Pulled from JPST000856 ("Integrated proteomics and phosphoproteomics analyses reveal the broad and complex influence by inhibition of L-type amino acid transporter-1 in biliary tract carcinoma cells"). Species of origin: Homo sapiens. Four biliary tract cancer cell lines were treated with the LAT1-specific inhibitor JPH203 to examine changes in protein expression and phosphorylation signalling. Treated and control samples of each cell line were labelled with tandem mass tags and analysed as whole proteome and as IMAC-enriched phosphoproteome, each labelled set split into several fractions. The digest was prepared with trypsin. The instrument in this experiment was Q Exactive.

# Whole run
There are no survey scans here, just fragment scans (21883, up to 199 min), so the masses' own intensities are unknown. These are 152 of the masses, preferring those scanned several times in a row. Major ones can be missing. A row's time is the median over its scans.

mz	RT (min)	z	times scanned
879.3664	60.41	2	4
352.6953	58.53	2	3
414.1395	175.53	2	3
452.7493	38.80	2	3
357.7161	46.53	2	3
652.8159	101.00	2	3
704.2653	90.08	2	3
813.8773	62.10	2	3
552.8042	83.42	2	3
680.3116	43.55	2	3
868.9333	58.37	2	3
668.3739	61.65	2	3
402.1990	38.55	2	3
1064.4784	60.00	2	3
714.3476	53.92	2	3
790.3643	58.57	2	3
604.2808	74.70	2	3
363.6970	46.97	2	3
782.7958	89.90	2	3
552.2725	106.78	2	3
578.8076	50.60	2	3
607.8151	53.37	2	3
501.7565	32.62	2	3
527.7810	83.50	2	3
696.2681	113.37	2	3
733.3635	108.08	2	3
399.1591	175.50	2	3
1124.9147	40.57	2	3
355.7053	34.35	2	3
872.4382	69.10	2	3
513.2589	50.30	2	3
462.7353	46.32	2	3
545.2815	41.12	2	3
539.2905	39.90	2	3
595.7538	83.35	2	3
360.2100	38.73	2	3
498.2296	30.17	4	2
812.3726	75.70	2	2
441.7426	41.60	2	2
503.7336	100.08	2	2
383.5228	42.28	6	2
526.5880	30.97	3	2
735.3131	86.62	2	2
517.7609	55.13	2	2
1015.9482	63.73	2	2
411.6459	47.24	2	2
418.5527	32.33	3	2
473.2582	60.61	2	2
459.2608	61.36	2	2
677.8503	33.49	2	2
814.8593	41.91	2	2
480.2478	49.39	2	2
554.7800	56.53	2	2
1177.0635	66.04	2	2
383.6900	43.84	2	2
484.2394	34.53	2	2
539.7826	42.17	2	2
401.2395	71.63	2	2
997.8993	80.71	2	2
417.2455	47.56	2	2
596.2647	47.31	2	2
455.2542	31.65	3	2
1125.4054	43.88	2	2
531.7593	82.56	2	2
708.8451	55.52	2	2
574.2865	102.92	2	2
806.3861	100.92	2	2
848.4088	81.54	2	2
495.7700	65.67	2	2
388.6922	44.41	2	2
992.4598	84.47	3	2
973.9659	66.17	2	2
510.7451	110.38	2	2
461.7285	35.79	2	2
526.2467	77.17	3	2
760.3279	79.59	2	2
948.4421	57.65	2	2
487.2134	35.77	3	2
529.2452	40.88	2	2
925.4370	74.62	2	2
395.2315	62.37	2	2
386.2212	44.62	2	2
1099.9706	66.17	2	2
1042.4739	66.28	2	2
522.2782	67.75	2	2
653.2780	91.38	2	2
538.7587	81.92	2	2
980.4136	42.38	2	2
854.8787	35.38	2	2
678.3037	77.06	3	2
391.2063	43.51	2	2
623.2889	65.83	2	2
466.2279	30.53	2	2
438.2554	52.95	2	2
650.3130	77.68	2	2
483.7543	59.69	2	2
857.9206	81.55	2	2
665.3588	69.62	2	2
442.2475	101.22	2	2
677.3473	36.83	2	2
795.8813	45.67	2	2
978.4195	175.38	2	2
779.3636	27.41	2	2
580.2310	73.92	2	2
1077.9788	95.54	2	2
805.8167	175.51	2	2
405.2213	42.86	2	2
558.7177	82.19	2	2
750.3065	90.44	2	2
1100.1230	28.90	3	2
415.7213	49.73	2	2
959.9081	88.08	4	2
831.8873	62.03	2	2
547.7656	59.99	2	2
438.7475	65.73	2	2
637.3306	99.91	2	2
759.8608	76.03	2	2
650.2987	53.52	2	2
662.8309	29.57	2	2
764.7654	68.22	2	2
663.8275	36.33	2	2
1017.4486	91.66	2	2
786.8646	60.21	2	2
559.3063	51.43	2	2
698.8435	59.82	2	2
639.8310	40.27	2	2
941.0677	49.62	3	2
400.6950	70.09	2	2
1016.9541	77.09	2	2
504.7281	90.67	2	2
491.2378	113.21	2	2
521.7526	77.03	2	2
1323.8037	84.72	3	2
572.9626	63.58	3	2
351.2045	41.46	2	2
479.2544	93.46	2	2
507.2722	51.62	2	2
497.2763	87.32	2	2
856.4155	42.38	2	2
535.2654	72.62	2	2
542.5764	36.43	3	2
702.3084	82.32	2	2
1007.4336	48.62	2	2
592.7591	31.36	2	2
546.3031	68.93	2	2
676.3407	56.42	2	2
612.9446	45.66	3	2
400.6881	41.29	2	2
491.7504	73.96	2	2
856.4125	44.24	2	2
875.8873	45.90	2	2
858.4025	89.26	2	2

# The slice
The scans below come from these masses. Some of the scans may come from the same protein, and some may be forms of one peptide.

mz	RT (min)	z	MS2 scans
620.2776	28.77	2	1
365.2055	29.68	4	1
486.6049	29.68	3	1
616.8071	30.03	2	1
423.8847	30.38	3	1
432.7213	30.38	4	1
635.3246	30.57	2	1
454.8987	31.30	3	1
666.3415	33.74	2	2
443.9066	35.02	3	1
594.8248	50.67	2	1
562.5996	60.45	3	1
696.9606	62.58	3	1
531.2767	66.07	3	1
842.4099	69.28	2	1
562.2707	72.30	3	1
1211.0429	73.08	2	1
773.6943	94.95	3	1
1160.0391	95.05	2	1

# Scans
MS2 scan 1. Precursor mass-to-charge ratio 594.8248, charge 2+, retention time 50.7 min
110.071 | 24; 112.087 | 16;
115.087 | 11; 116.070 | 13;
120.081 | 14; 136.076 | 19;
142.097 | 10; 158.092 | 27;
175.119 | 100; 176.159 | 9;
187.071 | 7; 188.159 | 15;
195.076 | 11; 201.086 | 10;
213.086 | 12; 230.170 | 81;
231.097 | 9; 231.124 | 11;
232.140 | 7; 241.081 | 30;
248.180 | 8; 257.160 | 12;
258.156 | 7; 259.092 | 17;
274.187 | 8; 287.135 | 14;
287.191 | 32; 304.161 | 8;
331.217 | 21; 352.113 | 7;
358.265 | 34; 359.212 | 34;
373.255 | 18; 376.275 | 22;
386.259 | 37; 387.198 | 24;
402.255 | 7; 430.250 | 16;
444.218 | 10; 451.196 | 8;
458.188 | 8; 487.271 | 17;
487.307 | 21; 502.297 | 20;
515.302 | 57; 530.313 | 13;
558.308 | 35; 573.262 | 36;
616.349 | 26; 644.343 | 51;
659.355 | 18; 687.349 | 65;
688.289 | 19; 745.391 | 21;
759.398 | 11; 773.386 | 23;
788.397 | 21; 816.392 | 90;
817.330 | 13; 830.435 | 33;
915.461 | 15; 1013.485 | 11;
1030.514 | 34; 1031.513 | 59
Suggested sequence: (tmt)-EAGAEEVVR - 99%
Peaks accounted for: 112.087: immonium R-NH3; 158.092: y(1)-NH3; 175.119: y(1); 230.170: cleaved tag; 257.160: y(2)-NH3; 274.187: y(2); 331.217: a(1); 359.212: b(1); 373.255: y(3); 402.255: a(2); 430.250: b(2); 487.271: b(3); 502.297: y(4); 530.313: a(4); 558.308: b(4); 659.355: a(5); 687.349: b(5); 759.398: y(7); 788.397: a(6); 816.392: b(6); 830.435: y(8); 915.461: b(7)
Another precursor seems to contribute: (tmt)-GVEEEEEDGEM(ox)RE/3 at m/z 594.92, with 304.161: y(2); 386.259: b(2); 451.196: y(3); 515.302: b(3); 644.343: b(4); 773.386: b(5)

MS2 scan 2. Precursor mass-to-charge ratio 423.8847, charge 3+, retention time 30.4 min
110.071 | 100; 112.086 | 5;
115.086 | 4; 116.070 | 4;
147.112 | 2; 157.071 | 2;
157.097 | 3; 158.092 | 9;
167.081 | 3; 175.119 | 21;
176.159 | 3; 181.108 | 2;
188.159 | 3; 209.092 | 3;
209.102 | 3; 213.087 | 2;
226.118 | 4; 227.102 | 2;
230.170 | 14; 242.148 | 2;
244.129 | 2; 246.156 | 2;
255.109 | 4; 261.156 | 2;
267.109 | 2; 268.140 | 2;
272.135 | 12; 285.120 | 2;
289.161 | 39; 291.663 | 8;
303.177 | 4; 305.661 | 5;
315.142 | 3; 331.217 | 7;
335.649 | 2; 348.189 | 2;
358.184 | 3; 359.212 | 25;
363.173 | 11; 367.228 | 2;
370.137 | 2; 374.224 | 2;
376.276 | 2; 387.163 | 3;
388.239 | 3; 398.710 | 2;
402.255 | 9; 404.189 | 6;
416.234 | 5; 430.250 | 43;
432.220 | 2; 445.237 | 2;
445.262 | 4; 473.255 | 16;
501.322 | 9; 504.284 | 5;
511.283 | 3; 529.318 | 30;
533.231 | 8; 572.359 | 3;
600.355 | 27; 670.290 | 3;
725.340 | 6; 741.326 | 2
Suggested sequence: (tmt)-EAVAHEN(deam)NR - 99%
Peaks accounted for: 110.071: immonium H; 112.086: immonium R-NH3; 158.092: y(1)-NH3; 175.119: y(1); 181.108: int(AH-CO); 209.102: int(AH); 230.170: cleaved tag; 242.148: int(AVA); 267.109: int(HE); 272.135: y(2)-NH3; 289.161: y(2); 331.217: a(1); 335.649: y(5) 2+; 359.212: b(1); 387.163: y(3)-NH3; 402.255: a(2); 404.189: y(3); 430.250: b(2); 501.322: a(3); 529.318: b(3); 533.231: y(4); 572.359: a(4); 600.355: b(4); 670.290: y(5); 741.326: y(6)

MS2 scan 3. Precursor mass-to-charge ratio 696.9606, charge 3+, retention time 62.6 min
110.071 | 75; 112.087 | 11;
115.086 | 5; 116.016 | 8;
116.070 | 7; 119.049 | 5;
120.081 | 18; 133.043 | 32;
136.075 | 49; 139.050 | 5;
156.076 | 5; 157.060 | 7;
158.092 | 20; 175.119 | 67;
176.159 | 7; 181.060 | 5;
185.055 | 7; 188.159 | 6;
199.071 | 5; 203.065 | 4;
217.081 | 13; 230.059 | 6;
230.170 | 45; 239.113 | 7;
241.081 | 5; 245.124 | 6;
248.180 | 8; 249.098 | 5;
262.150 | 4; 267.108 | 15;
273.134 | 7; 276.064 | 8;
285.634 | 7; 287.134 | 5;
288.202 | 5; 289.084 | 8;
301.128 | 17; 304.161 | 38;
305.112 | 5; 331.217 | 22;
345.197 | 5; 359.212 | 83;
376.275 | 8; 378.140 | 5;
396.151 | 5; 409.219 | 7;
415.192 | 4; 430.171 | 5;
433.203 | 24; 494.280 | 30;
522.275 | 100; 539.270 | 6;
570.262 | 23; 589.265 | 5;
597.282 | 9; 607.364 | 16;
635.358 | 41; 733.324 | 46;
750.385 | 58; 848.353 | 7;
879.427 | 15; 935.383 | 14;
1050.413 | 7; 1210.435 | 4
Suggested sequence: (tmt)-EYIN(deam)EC(cam)DSDYHEER - 99%
Peaks accounted for: 110.071: immonium H; 112.087: immonium R-NH3; 133.043: immonium C(cam); 136.075: immonium Y; 158.092: y(1)-NH3; 175.119: y(1); 185.055: int(DS-H2O); 203.065: int(DS); 230.170: cleaved tag; 239.113: int(HE-CO); 249.098: int(HE-H2O); 267.108: int(HE); 273.134: int(YH-CO); 276.064: int(C(cam)D); 285.634: y(4) 2+; 287.134: y(2)-NH3; 301.128: int(YH); 304.161: y(2); 331.217: a(1); 359.212: b(1); 378.140: int(HEE-H2O); 396.151: int(HEE); 415.192: y(3)-H2O; 430.171: int(YHE); 433.203: y(3); 494.280: a(2); 522.275: b(2); 570.262: y(4); 607.364: a(3); 635.358: b(3); 733.324: y(5); 750.385: b(4); 848.353: y(6); 879.427: b(5); 935.383: y(7); 1050.413: y(8); 1210.435: y(9)

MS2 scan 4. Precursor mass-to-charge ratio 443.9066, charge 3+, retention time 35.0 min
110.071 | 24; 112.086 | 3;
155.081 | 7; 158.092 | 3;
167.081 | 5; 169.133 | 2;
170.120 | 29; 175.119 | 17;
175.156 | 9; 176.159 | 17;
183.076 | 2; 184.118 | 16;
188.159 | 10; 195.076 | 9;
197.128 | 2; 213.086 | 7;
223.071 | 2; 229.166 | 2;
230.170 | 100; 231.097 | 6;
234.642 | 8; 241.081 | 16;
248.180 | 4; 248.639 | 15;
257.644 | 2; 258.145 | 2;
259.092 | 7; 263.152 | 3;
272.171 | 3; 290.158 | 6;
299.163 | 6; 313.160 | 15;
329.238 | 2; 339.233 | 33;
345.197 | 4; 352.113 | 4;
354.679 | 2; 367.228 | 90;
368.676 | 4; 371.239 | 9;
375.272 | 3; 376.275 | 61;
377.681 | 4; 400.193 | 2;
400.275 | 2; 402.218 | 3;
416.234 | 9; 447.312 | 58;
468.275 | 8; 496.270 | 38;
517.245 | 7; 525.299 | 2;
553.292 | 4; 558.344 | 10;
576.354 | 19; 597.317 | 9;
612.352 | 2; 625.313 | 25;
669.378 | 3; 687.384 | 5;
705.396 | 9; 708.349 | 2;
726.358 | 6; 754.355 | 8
Suggested sequence: (tmt)-HEEEEAK(tmt) - 99%
Peaks accounted for: 110.071: immonium H; 184.118: b(1) 2+; 230.170: cleaved tag; 231.097: int(EE-CO); 241.081: int(EE-H2O); 248.639: b(2) 2+; 259.092: int(EE); 313.160: b(3) 2+; 339.233: a(1); 367.228: b(1); 368.676: b(4)-H2O 2+; 376.275: y(1); 377.681: b(4) 2+; 447.312: y(2); 468.275: a(2); 496.270: b(2); 558.344: y(3)-H2O; 576.354: y(3); 597.317: a(3); 625.313: b(3); 687.384: y(4)-H2O; 705.396: y(4); 726.358: a(4); 754.355: b(4)

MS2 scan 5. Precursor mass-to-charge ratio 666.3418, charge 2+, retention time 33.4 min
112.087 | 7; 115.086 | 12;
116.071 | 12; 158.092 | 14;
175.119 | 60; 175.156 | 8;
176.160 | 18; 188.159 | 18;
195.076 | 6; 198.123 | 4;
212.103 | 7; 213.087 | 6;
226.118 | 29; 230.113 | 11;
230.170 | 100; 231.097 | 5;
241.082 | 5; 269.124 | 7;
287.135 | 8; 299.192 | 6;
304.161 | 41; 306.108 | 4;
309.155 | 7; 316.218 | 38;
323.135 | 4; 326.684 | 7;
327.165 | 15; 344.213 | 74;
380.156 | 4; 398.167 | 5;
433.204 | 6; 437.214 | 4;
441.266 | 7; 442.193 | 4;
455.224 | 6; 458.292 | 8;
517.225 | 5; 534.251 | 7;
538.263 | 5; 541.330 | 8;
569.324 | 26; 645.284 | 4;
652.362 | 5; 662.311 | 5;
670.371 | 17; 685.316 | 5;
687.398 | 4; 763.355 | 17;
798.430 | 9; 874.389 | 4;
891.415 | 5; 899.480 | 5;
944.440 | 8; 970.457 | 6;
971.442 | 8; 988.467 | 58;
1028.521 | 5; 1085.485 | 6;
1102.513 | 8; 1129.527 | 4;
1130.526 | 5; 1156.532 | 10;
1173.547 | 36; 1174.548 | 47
Suggested sequence: (tmt)-NPQTQTEER - 99%
Peaks accounted for: 112.087: immonium R-NH3; 158.092: y(1)-NH3; 175.119: y(1); 198.123: int(PQ-CO); 212.103: int(QT-H2O); 213.087: int(TE-H2O); 226.118: int(PQ); 230.113: int(QT); 230.170: cleaved tag; 231.097: int(TE); 287.135: y(2)-NH3; 304.161: y(2); 309.155: int(PQT-H2O); 316.218: a(1); 327.165: int(PQT); 344.213: b(1); 433.204: y(3); 441.266: b(2); 455.224: int(PQTQ); 517.225: y(4)-NH3; 534.251: y(4); 541.330: a(3); 569.324: b(3); 645.284: y(5)-NH3; 652.362: b(4)-H2O; 662.311: y(5); 670.371: b(4); 685.316: int(PQTQTE); 763.355: y(6); 798.430: b(5); 874.389: y(7)-NH3; 891.415: y(7); 899.480: b(6); 970.457: y(8)-H2O; 971.442: y(8)-NH3; 988.467: y(8); 1028.521: b(7)

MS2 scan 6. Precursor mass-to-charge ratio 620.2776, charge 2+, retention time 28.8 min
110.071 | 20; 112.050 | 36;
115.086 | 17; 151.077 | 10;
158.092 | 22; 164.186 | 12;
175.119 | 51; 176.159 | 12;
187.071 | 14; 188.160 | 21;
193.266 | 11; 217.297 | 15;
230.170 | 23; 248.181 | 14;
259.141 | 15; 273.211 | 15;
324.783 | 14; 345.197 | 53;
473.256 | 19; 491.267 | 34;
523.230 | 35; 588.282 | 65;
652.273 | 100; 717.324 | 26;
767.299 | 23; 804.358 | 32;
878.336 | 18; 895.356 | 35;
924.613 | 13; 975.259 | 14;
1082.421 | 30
Suggested sequence: (tmt)-DQN(deam)ESC(cam)TR - 99%
Peaks accounted for: 158.092: y(1)-NH3; 175.119: y(1); 230.170: cleaved tag; 259.141: y(2)-NH3; 345.197: b(1); 473.256: b(2); 523.230: y(4); 588.282: b(3); 652.273: y(5); 717.324: b(4); 767.299: y(6); 804.358: b(5); 878.336: y(7)-NH3; 895.356: y(7)

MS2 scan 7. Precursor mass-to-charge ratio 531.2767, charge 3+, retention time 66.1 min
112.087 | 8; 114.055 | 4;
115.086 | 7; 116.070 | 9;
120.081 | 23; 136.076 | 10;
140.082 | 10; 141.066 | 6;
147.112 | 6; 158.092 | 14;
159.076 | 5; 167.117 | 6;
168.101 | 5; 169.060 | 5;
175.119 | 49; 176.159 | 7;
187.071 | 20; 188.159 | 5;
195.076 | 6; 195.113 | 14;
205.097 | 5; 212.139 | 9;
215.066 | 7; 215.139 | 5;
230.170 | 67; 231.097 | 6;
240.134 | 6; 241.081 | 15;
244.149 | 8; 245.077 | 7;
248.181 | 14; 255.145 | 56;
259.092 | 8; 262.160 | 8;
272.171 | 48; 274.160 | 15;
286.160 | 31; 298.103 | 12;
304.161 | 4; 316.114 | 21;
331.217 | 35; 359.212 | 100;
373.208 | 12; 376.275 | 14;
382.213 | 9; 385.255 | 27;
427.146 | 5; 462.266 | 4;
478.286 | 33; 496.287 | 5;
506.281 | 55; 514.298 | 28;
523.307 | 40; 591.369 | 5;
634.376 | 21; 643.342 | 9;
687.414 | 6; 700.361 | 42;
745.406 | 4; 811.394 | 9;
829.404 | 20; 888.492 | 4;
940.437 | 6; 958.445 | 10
Suggested sequence: EFK(tmt)EEGEEIPR - 99%
Peaks accounted for: 112.087: immonium R-NH3; 120.081: immonium F; 158.092: y(1)-NH3; 175.119: y(1); 230.170: cleaved tag; 255.145: y(2)-NH3; 272.171: y(2); 298.103: int(EEG-H2O); 316.114: int(EEG); 373.208: b(4)-H2O 2+; 382.213: b(4) 2+; 385.255: y(3); 496.287: y(4)-H2O; 514.298: y(4); 634.376: b(3); 643.342: y(5); 700.361: y(6); 745.406: b(4)-H2O; 811.394: y(7)-H2O; 829.404: y(7); 940.437: y(8)-H2O; 958.445: y(8)

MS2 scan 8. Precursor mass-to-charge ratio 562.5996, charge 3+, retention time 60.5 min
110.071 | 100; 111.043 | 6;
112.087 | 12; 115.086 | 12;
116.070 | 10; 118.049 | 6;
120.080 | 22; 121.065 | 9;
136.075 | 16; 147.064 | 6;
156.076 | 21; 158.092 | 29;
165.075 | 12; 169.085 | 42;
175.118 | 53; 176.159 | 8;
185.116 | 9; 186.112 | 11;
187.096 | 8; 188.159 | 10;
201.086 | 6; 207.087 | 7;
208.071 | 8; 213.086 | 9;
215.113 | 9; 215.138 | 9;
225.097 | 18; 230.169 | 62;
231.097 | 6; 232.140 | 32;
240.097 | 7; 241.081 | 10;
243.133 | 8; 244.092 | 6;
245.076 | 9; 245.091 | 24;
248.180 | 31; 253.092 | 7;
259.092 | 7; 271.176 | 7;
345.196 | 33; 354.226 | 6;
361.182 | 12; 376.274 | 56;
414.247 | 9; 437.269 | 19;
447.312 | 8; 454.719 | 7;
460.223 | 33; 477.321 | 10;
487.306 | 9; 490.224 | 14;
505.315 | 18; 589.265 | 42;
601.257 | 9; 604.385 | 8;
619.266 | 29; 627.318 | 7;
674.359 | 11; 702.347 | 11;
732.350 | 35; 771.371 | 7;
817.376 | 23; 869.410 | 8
Suggested sequence: (tmt)-N(deam)DELN(deam)HLEEEGR - 99%
Peaks accounted for: 110.071: immonium H; 112.087: immonium R-NH3; 158.092: y(1)-NH3; 175.118: y(1); 215.113: y(2)-NH3; 215.138: int(EL-CO); 225.097: int(N(deam)H-CO); 230.169: cleaved tag; 231.097: int(EE-CO); 232.140: y(2); 241.081: int(EE-H2O); 243.133: int(EL); 245.076: int(DE); 253.092: int(N(deam)H); 259.092: int(EE); 345.196: b(1); 361.182: y(3); 460.223: b(2); 490.224: y(4); 589.265: b(3); 601.257: y(5)-H2O; 619.266: y(5); 674.359: a(4); 702.347: b(4); 732.350: y(6); 817.376: b(5); 869.410: y(7)

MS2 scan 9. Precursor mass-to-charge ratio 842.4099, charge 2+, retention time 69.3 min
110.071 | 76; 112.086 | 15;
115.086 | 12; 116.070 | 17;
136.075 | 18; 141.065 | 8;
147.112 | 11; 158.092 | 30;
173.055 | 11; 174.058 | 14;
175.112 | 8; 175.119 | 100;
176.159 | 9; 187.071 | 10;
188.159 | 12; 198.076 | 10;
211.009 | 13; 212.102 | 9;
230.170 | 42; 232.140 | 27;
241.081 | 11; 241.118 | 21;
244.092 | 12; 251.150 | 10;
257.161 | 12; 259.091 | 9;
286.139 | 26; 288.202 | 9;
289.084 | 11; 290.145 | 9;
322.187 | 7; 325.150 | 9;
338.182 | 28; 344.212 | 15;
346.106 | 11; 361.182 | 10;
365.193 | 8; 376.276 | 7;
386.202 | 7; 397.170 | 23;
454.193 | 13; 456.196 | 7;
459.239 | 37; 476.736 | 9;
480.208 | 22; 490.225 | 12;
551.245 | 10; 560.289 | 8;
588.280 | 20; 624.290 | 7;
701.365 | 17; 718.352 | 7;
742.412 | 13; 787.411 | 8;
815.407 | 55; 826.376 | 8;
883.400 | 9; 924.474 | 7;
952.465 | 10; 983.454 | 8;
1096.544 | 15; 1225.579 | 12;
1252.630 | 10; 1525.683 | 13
Against scan 8, this peptide measures about 1.97 Da lighter. Shared peaks include that scan's y(1), y(2), y(3) and y(4). Moved by the same mass: scan 8's b(5) to 815.407.
Suggested sequence: (tmt)-NDELNHLEEEGR - 99%
Peaks accounted for: 110.071: immonium H; 112.086: immonium R-NH3; 158.092: y(1)-NH3; 175.119: y(1); 187.071: int(EG); 230.170: cleaved tag; 232.140: y(2); 241.081: int(EE-H2O); 251.150: int(HL); 259.091: int(EE); 344.212: b(1); 361.182: y(3); 365.193: int(LNH); 459.239: b(2); 476.736: b(6) 2+; 490.225: y(4); 560.289: a(3); 588.280: b(3); 701.365: b(4); 787.411: a(5); 815.407: b(5); 924.474: a(6); 952.465: b(6); 983.454: y(8); 1096.544: y(9); 1225.579: y(10)

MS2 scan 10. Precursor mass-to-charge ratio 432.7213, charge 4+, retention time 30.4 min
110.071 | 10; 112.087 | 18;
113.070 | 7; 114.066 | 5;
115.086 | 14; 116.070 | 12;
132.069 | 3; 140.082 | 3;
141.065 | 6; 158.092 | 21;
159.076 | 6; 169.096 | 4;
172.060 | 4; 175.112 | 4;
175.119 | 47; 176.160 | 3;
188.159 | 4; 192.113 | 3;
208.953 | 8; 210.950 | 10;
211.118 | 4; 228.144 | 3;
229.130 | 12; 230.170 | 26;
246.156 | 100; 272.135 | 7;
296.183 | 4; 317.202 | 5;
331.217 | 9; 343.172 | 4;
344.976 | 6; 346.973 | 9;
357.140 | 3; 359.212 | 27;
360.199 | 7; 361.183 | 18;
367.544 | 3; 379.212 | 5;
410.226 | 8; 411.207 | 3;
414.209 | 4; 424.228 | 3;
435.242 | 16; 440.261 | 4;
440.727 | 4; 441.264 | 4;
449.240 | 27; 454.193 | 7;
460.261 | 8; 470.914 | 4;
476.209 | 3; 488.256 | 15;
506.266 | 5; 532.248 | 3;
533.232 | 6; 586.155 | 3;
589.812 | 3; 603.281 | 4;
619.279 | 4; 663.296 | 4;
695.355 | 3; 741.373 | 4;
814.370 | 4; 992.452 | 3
Suggested sequence: (tmt)-EENRRPPSGDN(deam)AR - 90%; alternatively (tmt)-EEN(deam)RRPPSGDNAR - 5%
Too few site-determining ions to place the modification firmly.
Peaks accounted for (first sequence): 112.087: immonium R-NH3; 158.092: y(1)-NH3; 175.119: y(1); 228.144: y(2)-H2O; 229.130: y(2)-NH3; 230.170: cleaved tag; 246.156: y(2); 331.217: a(1); 343.172: y(3)-H2O; 357.140: int(PSGD); 359.212: b(1); 361.183: y(3); 414.209: y(11) 3+; 449.240: b(5)-NH3 2+; 454.193: int(PPSGD); 460.261: a(2); 476.209: y(4); 488.256: b(2); 533.232: y(5); 589.812: b(8)-NH3 2+; 741.373: b(4)-NH3; 814.370: y(8)

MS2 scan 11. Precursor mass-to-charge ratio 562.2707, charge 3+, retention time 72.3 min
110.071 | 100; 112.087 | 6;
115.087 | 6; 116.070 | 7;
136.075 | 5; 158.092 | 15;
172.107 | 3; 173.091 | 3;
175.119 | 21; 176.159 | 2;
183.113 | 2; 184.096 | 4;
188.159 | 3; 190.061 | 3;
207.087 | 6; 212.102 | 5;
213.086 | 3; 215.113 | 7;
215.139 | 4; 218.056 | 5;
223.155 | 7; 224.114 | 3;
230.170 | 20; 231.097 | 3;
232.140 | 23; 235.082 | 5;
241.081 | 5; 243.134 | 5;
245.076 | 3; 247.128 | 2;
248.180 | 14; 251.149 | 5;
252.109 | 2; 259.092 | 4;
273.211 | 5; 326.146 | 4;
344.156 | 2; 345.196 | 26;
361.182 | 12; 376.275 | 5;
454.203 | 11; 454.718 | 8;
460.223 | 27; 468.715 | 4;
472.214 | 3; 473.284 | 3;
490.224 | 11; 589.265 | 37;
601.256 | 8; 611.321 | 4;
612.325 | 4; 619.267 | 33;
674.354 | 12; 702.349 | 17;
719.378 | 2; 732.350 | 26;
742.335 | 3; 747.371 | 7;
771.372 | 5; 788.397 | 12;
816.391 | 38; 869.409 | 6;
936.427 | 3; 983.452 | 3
Against scan 8, the neutral mass is about 0.99 Da lighter. Shared peaks include scan 8's b(4), y(1), y(2), y(3), y(4), y(5), y(6) and y(7). Shifted by that mass: scan 8's b(5) to 816.391.
Suggested sequence: (tmt)-N(deam)DELNHLEEEGR - 99%
Peaks accounted for: 110.071: immonium H; 112.087: immonium R-NH3; 158.092: y(1)-NH3; 175.119: y(1); 215.113: y(2)-NH3; 215.139: int(EL-CO); 223.155: int(HL-CO); 224.114: int(NH-CO); 230.170: cleaved tag; 231.097: int(EE-CO); 232.140: y(2); 241.081: int(EE-H2O); 243.134: int(EL); 245.076: int(DE); 251.149: int(HL); 252.109: int(NH); 259.092: int(EE); 344.156: y(3)-NH3; 345.196: b(1); 361.182: y(3); 460.223: b(2); 468.715: b(6)-NH3 2+; 472.214: y(4)-H2O; 490.224: y(4); 589.265: b(3); 601.256: y(5)-H2O; 619.267: y(5); 674.354: a(4); 702.349: b(4); 732.350: y(6); 788.397: a(5); 816.391: b(5); 869.409: y(7); 936.427: b(6)-NH3; 983.452: y(8)

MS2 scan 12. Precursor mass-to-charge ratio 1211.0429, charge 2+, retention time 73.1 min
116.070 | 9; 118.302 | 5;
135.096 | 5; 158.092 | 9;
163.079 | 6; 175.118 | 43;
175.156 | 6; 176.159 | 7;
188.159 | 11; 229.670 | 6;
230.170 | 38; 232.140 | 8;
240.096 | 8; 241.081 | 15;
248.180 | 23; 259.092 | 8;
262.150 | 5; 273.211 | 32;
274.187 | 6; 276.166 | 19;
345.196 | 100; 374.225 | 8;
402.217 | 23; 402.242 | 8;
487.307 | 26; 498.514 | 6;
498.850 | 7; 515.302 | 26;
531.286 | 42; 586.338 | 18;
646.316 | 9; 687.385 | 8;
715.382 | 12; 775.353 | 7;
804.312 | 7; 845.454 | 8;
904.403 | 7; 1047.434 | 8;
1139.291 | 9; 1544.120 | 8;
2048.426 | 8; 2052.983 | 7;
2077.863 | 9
Suggested sequence: (tmt)-N(deam)GLAEGTEQEEEEEDEQVR - 99%
Peaks accounted for: 158.092: y(1)-NH3; 175.118: y(1); 230.170: cleaved tag; 241.081: int(EE-H2O); 259.092: int(EE); 274.187: y(2); 345.196: b(1); 374.225: a(2); 402.217: b(2); 402.242: y(3); 487.307: a(3); 515.302: b(3); 531.286: y(4); 586.338: b(4); 646.316: y(5); 687.385: a(5); 715.382: b(5); 775.353: y(6); 904.403: y(7)

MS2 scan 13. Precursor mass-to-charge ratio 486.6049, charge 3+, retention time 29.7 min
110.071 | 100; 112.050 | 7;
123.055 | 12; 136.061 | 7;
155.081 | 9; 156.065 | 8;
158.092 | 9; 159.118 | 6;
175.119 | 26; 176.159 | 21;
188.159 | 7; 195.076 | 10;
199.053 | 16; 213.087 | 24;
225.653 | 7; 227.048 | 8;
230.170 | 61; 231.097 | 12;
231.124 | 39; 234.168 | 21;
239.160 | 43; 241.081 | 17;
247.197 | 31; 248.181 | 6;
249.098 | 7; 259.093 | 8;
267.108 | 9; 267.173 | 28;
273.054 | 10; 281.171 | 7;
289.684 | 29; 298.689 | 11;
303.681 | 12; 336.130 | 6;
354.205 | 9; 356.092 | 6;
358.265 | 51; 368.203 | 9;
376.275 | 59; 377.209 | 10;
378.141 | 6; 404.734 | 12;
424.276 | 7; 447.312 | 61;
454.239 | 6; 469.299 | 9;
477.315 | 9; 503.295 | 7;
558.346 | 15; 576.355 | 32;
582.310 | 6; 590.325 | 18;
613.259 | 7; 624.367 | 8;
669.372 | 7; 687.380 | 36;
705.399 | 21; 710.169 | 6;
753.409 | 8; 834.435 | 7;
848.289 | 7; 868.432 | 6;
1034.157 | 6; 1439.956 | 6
Against scan 4, this peptide measures about 128.09 Da heavier. Shared peaks include scan 4's y(1), y(2), y(3) and y(4). Moved by the same mass, divided by the ion's charge: that scan's b(2) to 624.367 (b(3) here), b(3) to 753.409 (b(4) here), b(3) 2+ to 377.209 (b(4) 2+ here).
Suggested sequence: (tmt)-KHEEEEAK(tmt) - 70%; alternatively K(tmt)HEEEEAK(tmt) - 10%
Too few site-determining ions to place the modification firmly.
Peaks accounted for (first sequence): 110.071: immonium H; 230.170: cleaved tag; 231.097: int(EE-CO); 239.160: b(2)-H2O 2+; 241.081: int(EE-H2O); 249.098: int(HE-H2O); 259.093: int(EE); 267.108: int(HE); 303.681: b(3)-H2O 2+; 358.265: b(1); 368.203: b(4)-H2O 2+; 376.275: y(1); 377.209: b(4) 2+; 447.312: y(2); 477.315: b(2)-H2O; 558.346: y(3)-H2O; 576.355: y(3); 624.367: b(3); 687.380: y(4)-H2O; 705.399: y(4); 753.409: b(4); 834.435: y(5)

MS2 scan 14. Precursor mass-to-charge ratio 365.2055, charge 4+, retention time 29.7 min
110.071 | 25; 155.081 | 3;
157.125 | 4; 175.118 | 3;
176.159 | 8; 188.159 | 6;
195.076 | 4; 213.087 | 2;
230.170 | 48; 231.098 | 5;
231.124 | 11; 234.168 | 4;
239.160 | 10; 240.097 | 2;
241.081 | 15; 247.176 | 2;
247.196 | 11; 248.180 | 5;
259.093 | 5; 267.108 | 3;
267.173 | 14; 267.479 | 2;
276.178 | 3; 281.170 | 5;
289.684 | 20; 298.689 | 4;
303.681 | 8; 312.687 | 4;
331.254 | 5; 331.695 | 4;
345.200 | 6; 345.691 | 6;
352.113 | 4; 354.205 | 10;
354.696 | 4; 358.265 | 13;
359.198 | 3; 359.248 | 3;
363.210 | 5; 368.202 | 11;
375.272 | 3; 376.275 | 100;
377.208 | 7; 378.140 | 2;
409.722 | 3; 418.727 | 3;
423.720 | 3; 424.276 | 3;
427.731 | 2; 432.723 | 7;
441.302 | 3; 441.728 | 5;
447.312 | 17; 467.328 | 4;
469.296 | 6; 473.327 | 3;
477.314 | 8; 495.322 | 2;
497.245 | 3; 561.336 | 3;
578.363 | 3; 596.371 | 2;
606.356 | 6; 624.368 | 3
Relative to scan 4, this peptide measures about 128.09 Da heavier. Shared peaks include that scan's y(1) and y(2). Moved by the same mass, divided by the ion's charge: scan 4's b(1) to 495.322 (b(2) here), b(2) to 624.368 (b(3) here), b(2) 2+ to 312.687 (b(3) 2+ here), b(3) 2+ to 377.208 (b(4) 2+ here), b(4) 2+ to 441.728 (b(5) 2+ here).
Suggested sequence: (tmt)-KHEEEEAK(tmt) - 70%; alternatively K(tmt)HEEEEAK(tmt) - 15%
Too few site-determining ions to place the modification firmly.
Peaks accounted for (first sequence): 110.071: immonium H; 230.170: cleaved tag; 231.098: int(EE-CO); 239.160: b(2)-H2O 2+; 241.081: int(EE-H2O); 259.093: int(EE); 267.108: int(HE); 303.681: b(3)-H2O 2+; 312.687: b(3) 2+; 358.265: b(1); 359.248: y(1)-NH3; 368.202: b(4)-H2O 2+; 376.275: y(1); 377.208: b(4) 2+; 432.723: b(5)-H2O 2+; 441.728: b(5) 2+; 447.312: y(2); 467.328: a(2); 477.314: b(2)-H2O; 495.322: b(2); 497.245: b(6)-H2O 2+; 596.371: a(3); 606.356: b(3)-H2O; 624.368: b(3)

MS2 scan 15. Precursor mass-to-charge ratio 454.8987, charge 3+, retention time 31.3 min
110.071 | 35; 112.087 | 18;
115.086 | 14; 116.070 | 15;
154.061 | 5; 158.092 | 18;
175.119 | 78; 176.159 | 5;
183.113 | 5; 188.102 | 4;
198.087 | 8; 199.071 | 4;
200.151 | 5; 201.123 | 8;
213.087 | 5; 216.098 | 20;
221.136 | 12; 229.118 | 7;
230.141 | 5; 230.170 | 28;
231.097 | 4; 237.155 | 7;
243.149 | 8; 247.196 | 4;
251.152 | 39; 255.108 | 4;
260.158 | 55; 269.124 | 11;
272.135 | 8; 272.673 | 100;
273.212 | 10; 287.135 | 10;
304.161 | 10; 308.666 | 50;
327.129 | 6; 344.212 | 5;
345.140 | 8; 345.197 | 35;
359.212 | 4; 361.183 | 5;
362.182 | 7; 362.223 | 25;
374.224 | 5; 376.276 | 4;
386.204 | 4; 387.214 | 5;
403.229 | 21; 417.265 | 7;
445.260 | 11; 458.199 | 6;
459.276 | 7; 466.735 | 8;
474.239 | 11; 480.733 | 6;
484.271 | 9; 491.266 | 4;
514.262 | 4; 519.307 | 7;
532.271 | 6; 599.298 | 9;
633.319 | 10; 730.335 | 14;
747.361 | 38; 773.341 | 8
Suggested sequence: (tmt)-DRN(deam)NTEVER - 99%
Peaks accounted for: 112.087: immonium R-NH3; 158.092: y(1)-NH3; 175.119: y(1); 230.170: cleaved tag; 251.152: b(2) 2+; 287.135: y(2)-NH3; 304.161: y(2); 308.666: b(3) 2+; 327.129: int(NTE-H2O); 345.140: int(NTE); 345.197: b(1); 386.204: y(3)-NH3; 403.229: y(3); 480.733: b(6) 2+; 484.271: b(2)-NH3; 514.262: y(4)-H2O; 532.271: y(4); 599.298: b(3)-NH3; 633.319: y(5); 730.335: y(6)-NH3; 747.361: y(6)

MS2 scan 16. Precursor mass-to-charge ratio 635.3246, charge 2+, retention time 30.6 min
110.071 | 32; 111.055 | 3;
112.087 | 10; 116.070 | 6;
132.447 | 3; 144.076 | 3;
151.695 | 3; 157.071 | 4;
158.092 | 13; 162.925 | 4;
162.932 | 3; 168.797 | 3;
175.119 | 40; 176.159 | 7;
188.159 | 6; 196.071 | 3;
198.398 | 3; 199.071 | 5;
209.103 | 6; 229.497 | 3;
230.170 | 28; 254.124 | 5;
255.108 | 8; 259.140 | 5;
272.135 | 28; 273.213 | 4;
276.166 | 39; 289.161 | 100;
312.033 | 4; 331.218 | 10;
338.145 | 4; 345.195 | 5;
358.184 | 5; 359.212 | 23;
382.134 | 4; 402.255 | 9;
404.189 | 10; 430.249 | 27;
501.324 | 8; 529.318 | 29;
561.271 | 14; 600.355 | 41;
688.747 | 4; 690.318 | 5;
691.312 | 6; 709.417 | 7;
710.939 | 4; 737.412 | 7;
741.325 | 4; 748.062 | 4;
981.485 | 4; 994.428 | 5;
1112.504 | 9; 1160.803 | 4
The same neutral mass as scan 2, at another charge and at about the same time. The peaks in common include that scan's b(1), b(2), b(3), b(4), y(1), y(2), y(3) and y(6).
Suggested sequence: (tmt)-EAVAHEN(deam)NR - 99%
Peaks accounted for: 110.071: immonium H; 112.087: immonium R-NH3; 158.092: y(1)-NH3; 175.119: y(1); 209.103: int(AH); 230.170: cleaved tag; 272.135: y(2)-NH3; 289.161: y(2); 331.218: a(1); 338.145: int(AHE); 359.212: b(1); 382.134: int(HEN(deam)); 402.255: a(2); 404.189: y(3); 430.249: b(2); 501.324: a(3); 529.318: b(3); 600.355: b(4); 709.417: a(5); 737.412: b(5); 741.325: y(6); 981.485: b(7)

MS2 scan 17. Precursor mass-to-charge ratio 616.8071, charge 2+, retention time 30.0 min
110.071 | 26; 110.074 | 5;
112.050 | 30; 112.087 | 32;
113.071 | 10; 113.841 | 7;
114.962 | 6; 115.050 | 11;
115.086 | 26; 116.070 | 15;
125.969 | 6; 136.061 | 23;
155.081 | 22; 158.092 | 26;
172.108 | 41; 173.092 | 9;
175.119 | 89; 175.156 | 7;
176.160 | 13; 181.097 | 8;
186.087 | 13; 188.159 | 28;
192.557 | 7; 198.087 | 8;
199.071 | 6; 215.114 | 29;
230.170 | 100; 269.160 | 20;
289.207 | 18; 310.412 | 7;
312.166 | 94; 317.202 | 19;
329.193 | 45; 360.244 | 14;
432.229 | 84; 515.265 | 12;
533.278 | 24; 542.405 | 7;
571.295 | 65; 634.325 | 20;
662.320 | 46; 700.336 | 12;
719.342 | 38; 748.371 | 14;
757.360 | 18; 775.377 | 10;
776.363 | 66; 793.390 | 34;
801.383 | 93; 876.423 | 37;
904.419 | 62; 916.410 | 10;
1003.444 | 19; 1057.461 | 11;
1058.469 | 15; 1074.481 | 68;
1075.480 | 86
Suggested sequence: (tmt)-SDTEGGQPGR - 99%
Peaks accounted for: 112.087: immonium R-NH3; 115.050: int(GG); 155.081: int(PG); 158.092: y(1)-NH3; 175.119: y(1); 186.087: int(GQ); 215.114: y(2)-NH3; 230.170: cleaved tag; 289.207: a(1); 312.166: y(3)-NH3; 317.202: b(1); 329.193: y(3); 432.229: b(2); 515.265: b(3)-H2O; 533.278: b(3); 571.295: y(6); 634.325: a(4); 662.320: b(4); 700.336: y(7); 719.342: b(5); 748.371: a(6); 776.363: b(6); 801.383: y(8); 876.423: a(7); 904.419: b(7); 916.410: y(9)

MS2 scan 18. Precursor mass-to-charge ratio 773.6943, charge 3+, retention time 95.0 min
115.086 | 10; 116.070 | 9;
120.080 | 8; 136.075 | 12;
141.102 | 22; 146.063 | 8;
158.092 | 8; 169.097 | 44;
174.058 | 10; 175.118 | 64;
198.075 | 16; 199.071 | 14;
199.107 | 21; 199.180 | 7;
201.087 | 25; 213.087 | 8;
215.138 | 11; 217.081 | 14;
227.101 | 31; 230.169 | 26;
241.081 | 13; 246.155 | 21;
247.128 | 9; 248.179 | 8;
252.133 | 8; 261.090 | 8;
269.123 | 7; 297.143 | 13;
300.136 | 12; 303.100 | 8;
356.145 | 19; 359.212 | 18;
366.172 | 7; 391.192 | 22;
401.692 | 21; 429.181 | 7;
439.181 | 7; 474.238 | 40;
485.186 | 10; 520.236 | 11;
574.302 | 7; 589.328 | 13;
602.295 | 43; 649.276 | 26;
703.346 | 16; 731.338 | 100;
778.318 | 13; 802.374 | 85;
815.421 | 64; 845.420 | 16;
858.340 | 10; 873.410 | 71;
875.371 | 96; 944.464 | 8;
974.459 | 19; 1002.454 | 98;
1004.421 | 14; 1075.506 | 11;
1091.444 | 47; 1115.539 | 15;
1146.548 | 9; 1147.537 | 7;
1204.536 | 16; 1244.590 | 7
Suggested sequence: (tmt)-EDQEAAELLSEPEEESER - 99%
Peaks accounted for: 158.092: y(1)-NH3; 175.118: y(1); 199.071: int(SE-H2O); 199.107: int(EP-CO); 201.087: int(EA); 217.081: int(SE); 227.101: int(EP); 230.169: cleaved tag; 356.145: int(EPE); 359.212: b(1); 391.192: y(3); 429.181: y(7)-H2O 2+; 474.238: b(2); 485.186: int(EPEE); 520.236: y(4); 574.302: a(3); 602.295: b(3); 649.276: y(5); 703.346: a(4); 731.338: b(4); 778.318: y(6); 802.374: b(5); 845.420: a(6); 858.340: y(7)-NH3; 873.410: b(6); 875.371: y(7); 974.459: a(7); 1002.454: b(7); 1004.421: y(8); 1091.444: y(9); 1115.539: b(8); 1204.536: y(10)

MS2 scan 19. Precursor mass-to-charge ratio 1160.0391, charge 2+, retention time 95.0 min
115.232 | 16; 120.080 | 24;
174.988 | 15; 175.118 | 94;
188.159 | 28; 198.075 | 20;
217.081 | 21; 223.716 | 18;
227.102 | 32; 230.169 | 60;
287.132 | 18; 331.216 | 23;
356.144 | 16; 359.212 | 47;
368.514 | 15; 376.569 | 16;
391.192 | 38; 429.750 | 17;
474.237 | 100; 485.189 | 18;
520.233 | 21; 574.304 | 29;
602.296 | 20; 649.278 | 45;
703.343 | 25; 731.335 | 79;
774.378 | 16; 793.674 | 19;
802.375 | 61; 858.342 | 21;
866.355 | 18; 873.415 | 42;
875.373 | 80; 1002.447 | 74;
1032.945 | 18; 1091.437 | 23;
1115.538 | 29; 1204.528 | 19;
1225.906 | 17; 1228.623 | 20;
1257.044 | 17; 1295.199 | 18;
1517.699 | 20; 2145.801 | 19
The same neutral mass as scan 18, at another charge and at about the same time. Shared peaks include scan 18's b(8), y(1), y(3), y(4), y(5), y(7), y(9) and y(10).
Suggested sequence: (tmt)-EDQEAAELLSEPEEESER - 99%
Peaks accounted for: 175.118: y(1); 217.081: int(SE); 227.102: int(EP); 230.169: cleaved tag; 287.132: y(2)-NH3; 331.216: a(1); 356.144: int(EPE); 359.212: b(1); 391.192: y(3); 474.237: b(2); 485.189: int(EPEE); 520.233: y(4); 574.304: a(3); 602.296: b(3); 649.278: y(5); 703.343: a(4); 731.335: b(4); 774.378: a(5); 802.375: b(5); 858.342: y(7)-NH3; 873.415: b(6); 875.373: y(7); 1002.447: b(7); 1091.437: y(9); 1115.538: b(8); 1204.528: y(10); 1228.623: b(9); 1517.699: y(13)

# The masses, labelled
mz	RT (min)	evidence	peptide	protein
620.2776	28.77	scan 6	(tmt)-DQN(deam)ESC(cam)TR	RNF213
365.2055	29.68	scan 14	(tmt)-KHEEEEAK(tmt) (site uncertain)	PSMA4
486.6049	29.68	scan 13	(tmt)-KHEEEEAK(tmt) (site uncertain)	PSMA4
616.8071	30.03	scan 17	(tmt)-SDTEGGQPGR	ACIN1
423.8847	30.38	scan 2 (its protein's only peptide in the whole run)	(tmt)-EAVAHEN(deam)NR	NAPG (rests on one peptide)
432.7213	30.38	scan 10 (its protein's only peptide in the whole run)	(tmt)-EENRRPPSGDN(deam)AR (site uncertain)	ELOA (rests on one peptide)
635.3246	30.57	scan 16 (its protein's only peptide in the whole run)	(tmt)-EAVAHEN(deam)NR	NAPG (rests on one peptide)
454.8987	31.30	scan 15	(tmt)-DRN(deam)NTEVER	RNF213
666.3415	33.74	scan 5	(tmt)-NPQTQTEER	RNF213
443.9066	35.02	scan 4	(tmt)-HEEEEAK(tmt)	PSMA4
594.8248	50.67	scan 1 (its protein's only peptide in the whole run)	(tmt)-EAGAEEVVR	JADE2 (rests on one peptide)
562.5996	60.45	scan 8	(tmt)-N(deam)DELN(deam)HLEEEGR	RNF213
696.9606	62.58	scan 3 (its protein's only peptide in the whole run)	(tmt)-EYIN(deam)EC(cam)DSDYHEER	USP9X (rests on one peptide)
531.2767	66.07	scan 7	EFK(tmt)EEGEEIPR	ACIN1
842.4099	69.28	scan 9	(tmt)-NDELNHLEEEGR	RNF213
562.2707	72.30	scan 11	(tmt)-N(deam)DELNHLEEEGR	RNF213
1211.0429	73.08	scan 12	(tmt)-N(deam)GLAEGTEQEEEEEDEQVR	NAA30
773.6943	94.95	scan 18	(tmt)-EDQEAAELLSEPEEESER	RNF213
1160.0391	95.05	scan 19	(tmt)-EDQEAAELLSEPEEESER	RNF213

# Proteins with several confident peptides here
- Scans 4, 13 and 14: 2 peptides of Proteasome subunit alpha type-4 (PSMA4, P25789). These scans cover residues 239-246 of its 261 residues.
- Scans 5, 6, 8, 9, 11, 15, 18 and 19: 5 peptides of E3 ubiquitin-protein ligase RNF213 (RNF213, Q63HN8). These scans cover residues 1249-1266, 1600-1608, 3549-3556, 4192-4203 and 5143-5151 of its 5207 residues.
- Scans 7 and 17: 2 peptides of Apoptotic chromatin condensation inducer in the nucleus (ACIN1, Q9UKV3). These scans cover residues 303-313 and 838-847 of its 1341 residues.